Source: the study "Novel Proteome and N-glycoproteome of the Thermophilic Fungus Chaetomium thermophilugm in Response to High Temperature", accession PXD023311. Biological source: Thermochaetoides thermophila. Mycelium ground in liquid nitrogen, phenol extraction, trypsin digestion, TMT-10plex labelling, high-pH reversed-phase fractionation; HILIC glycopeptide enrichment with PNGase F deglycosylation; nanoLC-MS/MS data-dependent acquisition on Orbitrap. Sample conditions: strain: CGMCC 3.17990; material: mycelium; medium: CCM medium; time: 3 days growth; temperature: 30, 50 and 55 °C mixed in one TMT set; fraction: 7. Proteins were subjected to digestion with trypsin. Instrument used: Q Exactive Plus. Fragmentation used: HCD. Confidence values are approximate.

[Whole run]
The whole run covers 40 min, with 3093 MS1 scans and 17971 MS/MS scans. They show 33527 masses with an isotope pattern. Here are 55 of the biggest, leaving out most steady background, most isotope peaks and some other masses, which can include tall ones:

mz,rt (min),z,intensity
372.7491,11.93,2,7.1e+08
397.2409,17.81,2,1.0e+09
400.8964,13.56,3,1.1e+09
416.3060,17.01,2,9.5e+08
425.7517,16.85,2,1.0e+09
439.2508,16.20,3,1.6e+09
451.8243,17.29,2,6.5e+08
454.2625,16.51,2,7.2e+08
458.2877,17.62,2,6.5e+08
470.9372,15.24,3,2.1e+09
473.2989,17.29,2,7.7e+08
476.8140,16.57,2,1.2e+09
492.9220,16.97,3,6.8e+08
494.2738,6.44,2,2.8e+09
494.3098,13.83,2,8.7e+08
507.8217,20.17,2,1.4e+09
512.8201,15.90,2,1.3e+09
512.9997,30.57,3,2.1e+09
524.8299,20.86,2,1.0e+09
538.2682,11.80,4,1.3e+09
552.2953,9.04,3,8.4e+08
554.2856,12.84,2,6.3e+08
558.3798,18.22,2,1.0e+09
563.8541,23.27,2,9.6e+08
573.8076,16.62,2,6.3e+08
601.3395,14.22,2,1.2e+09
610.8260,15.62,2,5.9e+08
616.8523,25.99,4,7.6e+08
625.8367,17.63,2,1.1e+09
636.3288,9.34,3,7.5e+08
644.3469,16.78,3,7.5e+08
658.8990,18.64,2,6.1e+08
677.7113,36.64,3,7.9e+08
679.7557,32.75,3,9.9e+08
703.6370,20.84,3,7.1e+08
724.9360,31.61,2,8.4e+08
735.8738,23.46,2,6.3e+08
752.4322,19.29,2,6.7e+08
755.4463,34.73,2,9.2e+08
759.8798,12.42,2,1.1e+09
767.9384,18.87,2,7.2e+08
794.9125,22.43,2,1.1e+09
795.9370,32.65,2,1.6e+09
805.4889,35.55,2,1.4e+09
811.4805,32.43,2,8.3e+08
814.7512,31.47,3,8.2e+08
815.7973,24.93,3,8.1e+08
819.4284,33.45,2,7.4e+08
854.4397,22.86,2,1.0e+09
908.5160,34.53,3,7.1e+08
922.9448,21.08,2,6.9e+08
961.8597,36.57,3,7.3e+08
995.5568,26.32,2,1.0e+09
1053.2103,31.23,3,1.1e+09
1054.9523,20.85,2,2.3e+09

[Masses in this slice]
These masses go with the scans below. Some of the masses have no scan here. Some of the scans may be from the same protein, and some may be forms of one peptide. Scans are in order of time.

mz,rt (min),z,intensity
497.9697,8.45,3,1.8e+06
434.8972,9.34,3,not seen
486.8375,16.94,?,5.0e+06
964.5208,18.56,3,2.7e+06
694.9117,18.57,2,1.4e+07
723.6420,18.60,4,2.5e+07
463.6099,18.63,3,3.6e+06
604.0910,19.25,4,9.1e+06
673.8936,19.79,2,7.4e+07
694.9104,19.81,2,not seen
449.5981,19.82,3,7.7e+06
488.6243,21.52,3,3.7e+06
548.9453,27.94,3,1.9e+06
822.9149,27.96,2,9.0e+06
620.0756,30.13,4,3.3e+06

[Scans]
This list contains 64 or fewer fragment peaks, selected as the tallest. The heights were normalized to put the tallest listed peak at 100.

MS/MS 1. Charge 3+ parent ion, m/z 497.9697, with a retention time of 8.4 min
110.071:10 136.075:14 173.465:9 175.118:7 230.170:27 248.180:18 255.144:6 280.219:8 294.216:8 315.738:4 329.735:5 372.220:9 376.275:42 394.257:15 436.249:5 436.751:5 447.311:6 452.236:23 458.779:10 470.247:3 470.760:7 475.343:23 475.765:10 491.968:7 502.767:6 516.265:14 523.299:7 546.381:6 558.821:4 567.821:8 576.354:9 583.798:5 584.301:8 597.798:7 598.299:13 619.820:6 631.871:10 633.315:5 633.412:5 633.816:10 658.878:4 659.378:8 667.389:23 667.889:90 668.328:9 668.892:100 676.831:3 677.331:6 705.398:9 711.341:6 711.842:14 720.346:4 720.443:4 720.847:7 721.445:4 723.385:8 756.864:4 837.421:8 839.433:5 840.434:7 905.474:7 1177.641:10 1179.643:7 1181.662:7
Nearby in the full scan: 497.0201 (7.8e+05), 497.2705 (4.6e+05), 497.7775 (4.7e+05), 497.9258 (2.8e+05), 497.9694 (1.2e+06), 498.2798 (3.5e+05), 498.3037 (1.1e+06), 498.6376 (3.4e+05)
Proposed peptides: {"[TMT6plex]-K[TMT6plex]EAEEAK[TMT6plex]": 0.40, "[TMT6plex]-K[TMT6plex]AEEEAK[TMT6plex]": 0.20}
More than one peptide fits the precursor and some of the fragments.
Ion assignments (first sequence):
230.170 → intact tag
294.216 → b1²⁺
376.275 → y1
394.257 → b3²⁺
447.311 → y2
458.779 → b4²⁺
491.968 → p-H2O³⁺
523.299 → b5²⁺
558.821 → b6²⁺
576.354 → y3
705.398 → y4
905.474 → y6

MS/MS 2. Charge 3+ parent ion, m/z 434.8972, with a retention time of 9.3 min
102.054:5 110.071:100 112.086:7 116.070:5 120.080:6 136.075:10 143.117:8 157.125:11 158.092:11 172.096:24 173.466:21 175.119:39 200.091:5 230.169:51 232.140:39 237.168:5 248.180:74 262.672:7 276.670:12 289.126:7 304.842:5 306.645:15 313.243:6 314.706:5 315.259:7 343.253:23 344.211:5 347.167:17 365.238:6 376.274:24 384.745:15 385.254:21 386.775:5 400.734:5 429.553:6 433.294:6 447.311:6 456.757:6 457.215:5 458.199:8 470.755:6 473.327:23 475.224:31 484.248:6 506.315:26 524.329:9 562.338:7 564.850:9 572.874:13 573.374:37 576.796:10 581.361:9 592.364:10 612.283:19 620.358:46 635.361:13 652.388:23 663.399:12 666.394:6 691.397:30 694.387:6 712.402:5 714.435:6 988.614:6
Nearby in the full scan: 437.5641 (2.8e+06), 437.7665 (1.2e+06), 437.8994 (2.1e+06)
Proposed peptides: {"[TMT6plex]-LYNAHQDGR": 0.99}
Protein: Cellular morphogenesis protein (CTHT_0003490, G0RZM5, Chaetomium thermophilum)
Ion assignments:
110.071 → imm. H
112.086 → imm. R-NH3
136.075 → imm. Y
158.092 → y1-NH3
175.119 → y1
230.169 → intact tag
232.140 → y2
306.645 → y5²⁺
315.259 → a1
343.253 → b1
347.167 → y3
457.215 → y4-H2O
458.199 → y4-NH3
475.224 → y4
506.315 → b2
592.364 → a3
612.283 → y5
620.358 → b3
663.399 → a4
691.397 → b4

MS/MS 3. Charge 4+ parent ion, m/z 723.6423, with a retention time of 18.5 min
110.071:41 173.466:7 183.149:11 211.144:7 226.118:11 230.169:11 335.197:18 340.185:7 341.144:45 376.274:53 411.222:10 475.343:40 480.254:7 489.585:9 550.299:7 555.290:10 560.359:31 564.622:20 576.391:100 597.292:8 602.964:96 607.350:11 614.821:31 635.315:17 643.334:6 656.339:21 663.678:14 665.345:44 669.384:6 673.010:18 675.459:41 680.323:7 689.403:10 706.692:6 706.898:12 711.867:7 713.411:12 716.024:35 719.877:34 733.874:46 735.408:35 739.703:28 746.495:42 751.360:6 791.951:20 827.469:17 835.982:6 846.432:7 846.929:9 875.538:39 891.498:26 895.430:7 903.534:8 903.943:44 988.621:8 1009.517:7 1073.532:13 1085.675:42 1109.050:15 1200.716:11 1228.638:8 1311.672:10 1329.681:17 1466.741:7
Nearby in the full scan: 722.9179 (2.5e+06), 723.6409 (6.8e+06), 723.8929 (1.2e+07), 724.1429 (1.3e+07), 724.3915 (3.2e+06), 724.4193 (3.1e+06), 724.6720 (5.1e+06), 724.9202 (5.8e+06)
Proposed peptides: {"[TMT6plex]-ARPDESTIETHPQDPIEAVTVK[TMT6plex]": 0.99}
Protein: Inosine/uridine-preferring nucleoside hydrolase domain-containing protein (CTHT_0060110, G0SEY2, Chaetomium thermophilum)
Ion assignments:
110.071 → imm. H
183.149 → internal PI-CO
211.144 → internal PI
226.118 → internal PQ
230.169 → intact tag
335.197 → b4²⁺
340.185 → internal PIE
341.144 → internal PQD
376.274 → y1
411.222 → internal PIEA
475.343 → y2
489.585 → b11³⁺
550.299 → b8²⁺
564.622 → b13³⁺
576.391 → y3
602.964 → b14³⁺
614.821 → b9²⁺
635.315 → b15³⁺
656.339 → b10-H2O²⁺
665.345 → b10²⁺
669.384 → b4
673.010 → b16³⁺
675.459 → y4
680.323 → internal PQDPIE
713.411 → y11²⁺
716.024 → b17³⁺
733.874 → b11²⁺
739.703 → b18³⁺
746.495 → y5
846.432 → b13²⁺
846.929 → b13²⁺ M+1
875.538 → y6
895.430 → b14-NH3²⁺
903.943 → b14²⁺
988.621 → y7
1073.532 → b17²⁺
1085.675 → y8
1109.050 → b18²⁺
1228.638 → b9
1311.672 → b10-H2O
1329.681 → b10
1466.741 → b11

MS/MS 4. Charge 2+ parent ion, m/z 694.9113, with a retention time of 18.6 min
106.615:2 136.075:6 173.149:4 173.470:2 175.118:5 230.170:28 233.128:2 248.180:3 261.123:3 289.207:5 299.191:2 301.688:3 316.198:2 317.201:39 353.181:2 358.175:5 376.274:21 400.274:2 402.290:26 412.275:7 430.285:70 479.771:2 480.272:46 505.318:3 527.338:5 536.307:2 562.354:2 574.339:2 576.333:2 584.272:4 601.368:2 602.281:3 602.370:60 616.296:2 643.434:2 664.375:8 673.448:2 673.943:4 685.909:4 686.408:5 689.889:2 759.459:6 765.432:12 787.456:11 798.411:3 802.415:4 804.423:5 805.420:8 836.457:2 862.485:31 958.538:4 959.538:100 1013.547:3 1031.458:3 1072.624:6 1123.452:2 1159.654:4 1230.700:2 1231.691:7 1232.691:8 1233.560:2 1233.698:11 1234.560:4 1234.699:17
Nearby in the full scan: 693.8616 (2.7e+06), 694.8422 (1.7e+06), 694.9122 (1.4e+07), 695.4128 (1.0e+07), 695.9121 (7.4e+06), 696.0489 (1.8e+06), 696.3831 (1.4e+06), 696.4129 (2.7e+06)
Proposed peptides: {"[TMT6plex]-SLPPYPEK[TMT6plex]": 0.99}
Protein: Inosine/uridine-preferring nucleoside hydrolase domain-containing protein (CTHT_0060110, G0SEY2, Chaetomium thermophilum)
Ion assignments:
136.075 → imm. Y
230.170 → intact tag
233.128 → internal PY-CO
261.123 → internal PY
289.207 → a1
317.201 → b1
358.175 → internal PPY
376.274 → y1
402.290 → a2
412.275 → b2-H2O
430.285 → b2
480.272 → y6²⁺
505.318 → y2
527.338 → b3
584.272 → internal PPYPE
602.370 → y3
685.909 → p-H2O²⁺
686.408 → p-H2O²⁺ M+1
759.459 → a5
765.432 → y4
787.456 → b5
862.485 → y5
959.538 → y6
1013.547 → b7
1072.624 → y7

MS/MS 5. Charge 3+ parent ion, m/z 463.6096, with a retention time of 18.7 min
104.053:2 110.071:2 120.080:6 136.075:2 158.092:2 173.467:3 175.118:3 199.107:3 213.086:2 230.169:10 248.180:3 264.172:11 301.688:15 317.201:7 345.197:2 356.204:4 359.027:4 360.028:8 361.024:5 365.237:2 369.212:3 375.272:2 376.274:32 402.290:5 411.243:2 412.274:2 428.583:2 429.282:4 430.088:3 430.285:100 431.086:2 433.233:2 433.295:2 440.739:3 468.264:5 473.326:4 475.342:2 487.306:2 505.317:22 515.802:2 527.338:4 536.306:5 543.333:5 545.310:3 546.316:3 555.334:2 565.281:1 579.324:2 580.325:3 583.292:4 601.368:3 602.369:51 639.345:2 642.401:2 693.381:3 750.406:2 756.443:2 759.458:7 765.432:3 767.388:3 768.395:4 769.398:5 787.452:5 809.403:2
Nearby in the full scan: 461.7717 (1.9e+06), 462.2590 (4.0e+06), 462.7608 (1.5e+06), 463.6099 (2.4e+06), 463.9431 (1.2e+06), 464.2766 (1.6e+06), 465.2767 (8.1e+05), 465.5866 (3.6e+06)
Same neutral mass as scan 4, at another charge and at about the same time. The peaks in common include that scan's b1, b2, b3, b5, y1, y2, y3 and y4.
Proposed peptides: {"[TMT6plex]-SLPPYPEK[TMT6plex]": 0.99}
Protein: Inosine/uridine-preferring nucleoside hydrolase domain-containing protein (CTHT_0060110, G0SEY2, Chaetomium thermophilum)
Ion assignments:
136.075 → imm. Y
230.169 → intact tag
301.688 → y3²⁺
317.201 → b1
376.274 → y1
402.290 → a2
412.274 → b2-H2O
430.285 → b2
487.306 → y2-H2O
505.317 → y2
527.338 → b3
602.369 → y3
759.458 → a5
765.432 → y4
787.452 → b5

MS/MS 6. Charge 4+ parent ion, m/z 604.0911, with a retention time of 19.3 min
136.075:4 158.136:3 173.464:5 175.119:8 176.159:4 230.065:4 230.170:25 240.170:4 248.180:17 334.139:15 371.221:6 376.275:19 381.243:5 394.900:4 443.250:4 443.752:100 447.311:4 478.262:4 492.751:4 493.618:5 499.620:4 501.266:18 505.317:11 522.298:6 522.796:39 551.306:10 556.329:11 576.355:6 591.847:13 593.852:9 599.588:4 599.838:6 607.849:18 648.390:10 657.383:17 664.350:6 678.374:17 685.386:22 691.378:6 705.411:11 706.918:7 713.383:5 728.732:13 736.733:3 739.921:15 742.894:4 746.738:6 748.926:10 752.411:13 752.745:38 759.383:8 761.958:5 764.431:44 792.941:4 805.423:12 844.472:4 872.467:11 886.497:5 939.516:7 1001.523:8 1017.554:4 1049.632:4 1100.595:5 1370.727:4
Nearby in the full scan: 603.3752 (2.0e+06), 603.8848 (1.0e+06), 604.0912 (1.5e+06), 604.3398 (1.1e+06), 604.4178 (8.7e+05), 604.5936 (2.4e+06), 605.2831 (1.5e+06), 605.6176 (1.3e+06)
Proposed peptides: not identified

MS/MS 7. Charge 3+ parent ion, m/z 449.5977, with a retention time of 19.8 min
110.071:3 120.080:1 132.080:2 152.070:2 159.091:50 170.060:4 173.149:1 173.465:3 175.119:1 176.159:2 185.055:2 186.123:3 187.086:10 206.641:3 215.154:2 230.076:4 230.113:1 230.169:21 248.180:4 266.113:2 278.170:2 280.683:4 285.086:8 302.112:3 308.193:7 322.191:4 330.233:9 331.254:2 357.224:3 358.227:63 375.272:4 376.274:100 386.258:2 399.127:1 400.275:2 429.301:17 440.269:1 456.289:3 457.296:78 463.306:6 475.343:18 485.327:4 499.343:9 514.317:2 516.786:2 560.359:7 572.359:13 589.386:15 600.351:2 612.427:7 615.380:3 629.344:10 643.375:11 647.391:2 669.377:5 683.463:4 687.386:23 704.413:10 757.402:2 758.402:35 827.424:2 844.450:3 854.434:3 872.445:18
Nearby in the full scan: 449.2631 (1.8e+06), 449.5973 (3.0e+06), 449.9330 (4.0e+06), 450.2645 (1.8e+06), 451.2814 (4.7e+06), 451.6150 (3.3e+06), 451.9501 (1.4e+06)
Proposed peptides: {"[TMT6plex]-QVWDNVK[TMT6plex]": 0.99}
Protein: Nucleoporin POM33 (POM33, G0S6T0, Chaetomium thermophilum)
Ion assignments:
159.091 → imm. W
230.076 → internal DN
230.169 → intact tag
302.112 → internal WD
330.233 → a1
358.227 → b1
376.274 → y1
429.301 → a2
440.269 → b2-NH3
457.296 → b2
475.343 → y2
572.359 → y3-NH3
589.386 → y3
615.380 → a3
643.375 → b3
687.386 → y4-NH3
704.413 → y4
758.402 → b4
844.450 → a5
854.434 → b5-H2O
872.445 → b5

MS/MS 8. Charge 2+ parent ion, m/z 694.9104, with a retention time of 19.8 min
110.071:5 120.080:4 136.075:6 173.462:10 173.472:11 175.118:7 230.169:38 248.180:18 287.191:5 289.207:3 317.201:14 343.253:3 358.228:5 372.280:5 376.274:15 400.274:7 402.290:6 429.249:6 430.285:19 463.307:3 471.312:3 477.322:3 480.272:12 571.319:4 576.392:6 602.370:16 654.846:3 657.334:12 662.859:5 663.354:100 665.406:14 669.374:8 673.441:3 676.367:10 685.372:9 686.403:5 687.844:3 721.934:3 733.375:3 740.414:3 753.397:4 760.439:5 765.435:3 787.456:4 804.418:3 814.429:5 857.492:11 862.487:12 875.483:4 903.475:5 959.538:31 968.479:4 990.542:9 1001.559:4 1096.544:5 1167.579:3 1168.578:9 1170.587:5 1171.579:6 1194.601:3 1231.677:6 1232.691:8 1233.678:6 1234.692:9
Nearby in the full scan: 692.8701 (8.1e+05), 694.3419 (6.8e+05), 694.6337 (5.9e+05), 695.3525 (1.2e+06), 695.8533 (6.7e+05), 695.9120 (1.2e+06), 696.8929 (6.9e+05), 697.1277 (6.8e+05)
The same neutral mass as scan 5, in a different charge state. Shared peaks include that scan's b1, b2, b5, y1, y3 and y4.
Proposed peptides: {"[TMT6plex]-SLPPYPEK[TMT6plex]": 0.99}
Protein: Inosine/uridine-preferring nucleoside hydrolase domain-containing protein (CTHT_0060110, G0SEY2, Chaetomium thermophilum)
Ion assignments:
136.075 → imm. Y
230.169 → intact tag
289.207 → a1
317.201 → b1
376.274 → y1
402.290 → a2
430.285 → b2
480.272 → y6²⁺
602.370 → y3
686.403 → p-NH3²⁺
765.435 → y4
787.456 → b5
862.487 → y5
959.538 → y6

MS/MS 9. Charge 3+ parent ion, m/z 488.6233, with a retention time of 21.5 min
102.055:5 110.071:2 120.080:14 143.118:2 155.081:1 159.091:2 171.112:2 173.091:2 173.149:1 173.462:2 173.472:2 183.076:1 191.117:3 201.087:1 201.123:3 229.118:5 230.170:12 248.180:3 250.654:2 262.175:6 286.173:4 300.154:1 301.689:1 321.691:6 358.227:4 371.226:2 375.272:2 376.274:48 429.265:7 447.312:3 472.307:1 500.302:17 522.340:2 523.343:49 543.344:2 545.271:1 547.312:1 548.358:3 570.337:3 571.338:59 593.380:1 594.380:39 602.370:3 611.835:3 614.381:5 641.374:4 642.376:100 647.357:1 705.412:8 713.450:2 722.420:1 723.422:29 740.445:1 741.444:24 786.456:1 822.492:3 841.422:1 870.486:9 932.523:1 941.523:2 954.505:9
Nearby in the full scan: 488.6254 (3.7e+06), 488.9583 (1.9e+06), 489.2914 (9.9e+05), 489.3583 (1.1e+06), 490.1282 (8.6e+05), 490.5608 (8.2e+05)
Proposed peptides: {"[TMT6plex]-QAAAAVEAFK[TMT6plex]": 0.99}
Protein: ribonucleoside-diphosphate reductase (CTHT_0071060, G0SFJ5, Chaetomium thermophilum)
Ion assignments:
102.055 → imm. E
120.080 → imm. F
143.118 → internal AV-CO
171.112 → internal AV
173.091 → internal EA-CO
183.076 → internal EA-H2O
201.087 → internal EA
201.123 → internal VE-CO
229.118 → internal VE
230.170 → intact tag
262.175 → y2²⁺
300.154 → internal AVE
358.227 → b1
376.274 → y1
429.265 → b2
472.307 → a3
500.302 → b3
523.343 → y2
543.344 → a4
571.338 → b4
594.380 → y3
614.381 → a5
642.376 → b5
705.412 → y4-H2O
713.450 → a6
723.422 → y4
741.444 → b6
822.492 → y5
870.486 → b7
941.523 → b8

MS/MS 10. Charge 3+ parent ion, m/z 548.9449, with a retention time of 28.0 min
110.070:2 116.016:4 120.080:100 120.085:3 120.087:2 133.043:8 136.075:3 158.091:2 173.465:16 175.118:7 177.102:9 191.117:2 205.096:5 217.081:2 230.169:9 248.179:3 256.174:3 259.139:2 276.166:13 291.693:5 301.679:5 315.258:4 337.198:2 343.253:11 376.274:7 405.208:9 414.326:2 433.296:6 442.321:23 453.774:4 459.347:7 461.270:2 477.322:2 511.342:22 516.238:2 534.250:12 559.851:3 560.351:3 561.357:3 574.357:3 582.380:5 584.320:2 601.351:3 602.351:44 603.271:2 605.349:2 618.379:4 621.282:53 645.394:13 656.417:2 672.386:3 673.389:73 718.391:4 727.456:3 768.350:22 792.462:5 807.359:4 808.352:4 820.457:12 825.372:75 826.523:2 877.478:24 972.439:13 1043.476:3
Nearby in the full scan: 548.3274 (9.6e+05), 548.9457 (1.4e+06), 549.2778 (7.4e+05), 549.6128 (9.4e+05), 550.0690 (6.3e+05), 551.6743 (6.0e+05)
Proposed peptides: {"[TMT6plex]-IVC[Carbamidomethyl]AFGFSEETR": 0.99}
Protein: Uncharacterized protein (CTHT_0060050, G0SEX6, Chaetomium thermophilum)
Ion assignments:
120.080 → imm. F
133.043 → imm. C(cam)
158.091 → y1-NH3
175.118 → y1
177.102 → internal FG-CO
205.096 → internal FG
217.081 → internal SE
230.169 → intact tag
259.139 → y2-NH3
276.166 → y2
315.258 → a1
343.253 → b1
405.208 → y3
414.326 → a2
442.321 → b2
516.238 → y4-H2O
534.250 → y4
574.357 → a3
602.351 → b3
603.271 → y5-H2O
621.282 → y5
645.394 → a4
673.389 → b4
768.350 → y6
792.462 → a5
807.359 → y7-H2O
808.352 → y7-NH3
820.457 → b5
825.372 → y7
877.478 → b6
972.439 → y8
1043.476 → y9

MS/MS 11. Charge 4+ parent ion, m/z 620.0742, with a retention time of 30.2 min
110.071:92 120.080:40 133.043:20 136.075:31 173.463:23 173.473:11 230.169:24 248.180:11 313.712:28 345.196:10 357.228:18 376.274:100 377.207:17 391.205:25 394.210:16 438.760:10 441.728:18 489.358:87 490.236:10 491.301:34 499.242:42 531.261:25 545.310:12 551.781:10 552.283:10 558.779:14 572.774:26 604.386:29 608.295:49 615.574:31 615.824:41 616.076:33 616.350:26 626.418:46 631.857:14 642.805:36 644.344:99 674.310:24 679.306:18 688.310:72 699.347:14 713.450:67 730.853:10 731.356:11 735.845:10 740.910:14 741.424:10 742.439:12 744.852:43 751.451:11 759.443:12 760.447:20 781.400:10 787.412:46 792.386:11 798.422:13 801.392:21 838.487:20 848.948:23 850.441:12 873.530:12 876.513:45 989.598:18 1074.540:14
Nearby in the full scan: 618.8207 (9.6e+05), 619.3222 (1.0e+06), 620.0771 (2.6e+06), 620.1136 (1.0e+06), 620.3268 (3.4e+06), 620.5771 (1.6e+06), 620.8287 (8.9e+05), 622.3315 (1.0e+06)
Proposed peptides: {"[TMT6plex]-DEGLHTDFAC[Carbamidomethyl]LLYSHLK[TMT6plex]": 0.99}
Protein: ribonucleoside-diphosphate reductase (CTHT_0071060, G0SFJ5, Chaetomium thermophilum)
Ion assignments:
110.071 → imm. H
120.080 → imm. F
133.043 → imm. C(cam)
136.075 → imm. Y
230.169 → intact tag
313.712 → y3²⁺
345.196 → b1
357.228 → y4²⁺
376.274 → y1
391.205 → b5²⁺
438.760 → y5²⁺
441.728 → b6²⁺
489.358 → y2
490.236 → b7-H2O²⁺
499.242 → b7²⁺
531.261 → b3
572.774 → b8²⁺
608.295 → b9²⁺
615.574 → p-H2O⁴⁺
615.824 → p-NH3⁴⁺
616.076 → p-NH3⁴⁺ M+1
616.350 → a4
626.418 → y3
631.857 → y8²⁺
644.344 → b4
679.306 → b10-H2O²⁺
688.310 → b10²⁺
713.450 → y4
735.845 → b11-H2O²⁺
740.910 → y10²⁺
744.852 → b11²⁺
781.400 → b5
792.386 → b12-H2O²⁺
798.422 → y11²⁺
801.392 → b12²⁺
848.948 → y12²⁺
876.513 → y5
989.598 → y6

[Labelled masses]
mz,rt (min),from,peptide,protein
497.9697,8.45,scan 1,[TMT6plex]-K[TMT6plex]EAEEAK[TMT6plex] (only a guess),-
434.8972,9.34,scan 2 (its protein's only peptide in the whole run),[TMT6plex]-LYNAHQDGR,Cellular morphogenesis protein (G0RZM5) (rests on one peptide)
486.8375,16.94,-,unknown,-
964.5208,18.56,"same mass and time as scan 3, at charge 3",[TMT6plex]-ARPDESTIETHPQDPIEAVTVK[TMT6plex],Inosine/uridine-preferring nucleoside hydrolase domain-containing protein (G0SEY2)
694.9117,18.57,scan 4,[TMT6plex]-SLPPYPEK[TMT6plex],Inosine/uridine-preferring nucleoside hydrolase domain-containing protein (G0SEY2)
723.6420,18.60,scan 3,[TMT6plex]-ARPDESTIETHPQDPIEAVTVK[TMT6plex],Inosine/uridine-preferring nucleoside hydrolase domain-containing protein (G0SEY2)
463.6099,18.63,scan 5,[TMT6plex]-SLPPYPEK[TMT6plex],Inosine/uridine-preferring nucleoside hydrolase domain-containing protein (G0SEY2)
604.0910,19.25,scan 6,unknown,-
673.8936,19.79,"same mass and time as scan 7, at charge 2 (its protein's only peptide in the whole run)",[TMT6plex]-QVWDNVK[TMT6plex],POM33 (rests on one peptide)
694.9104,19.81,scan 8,[TMT6plex]-SLPPYPEK[TMT6plex],Inosine/uridine-preferring nucleoside hydrolase domain-containing protein (G0SEY2)
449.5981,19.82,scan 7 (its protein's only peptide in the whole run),[TMT6plex]-QVWDNVK[TMT6plex],POM33 (rests on one peptide)
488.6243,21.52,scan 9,[TMT6plex]-QAAAAVEAFK[TMT6plex],ribonucleoside-diphosphate reductase (G0SFJ5)
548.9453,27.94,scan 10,[TMT6plex]-IVC[Carbamidomethyl]AFGFSEETR,Uncharacterized protein (G0SEX6)
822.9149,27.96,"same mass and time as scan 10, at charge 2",[TMT6plex]-IVC[Carbamidomethyl]AFGFSEETR,Uncharacterized protein (G0SEX6)
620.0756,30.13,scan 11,[TMT6plex]-DEGLHTDFAC[Carbamidomethyl]LLYSHLK[TMT6plex],ribonucleoside-diphosphate reductase (G0SFJ5)

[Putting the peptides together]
- Scans 3, 4, 5 and 8: 2 peptides of Inosine/uridine-preferring nucleoside hydrolase domain-containing protein (CTHT_0060110, G0SEY2, Chaetomium thermophilum). These scans cover residues 249-256 and 371-392 of its 434 residues.
- Scans 9 and 11: 2 peptides of ribonucleoside-diphosphate reductase (CTHT_0071060, G0SFJ5, Chaetomium thermophilum). These scans cover residues 10-19 and 276-292 of its 420 residues.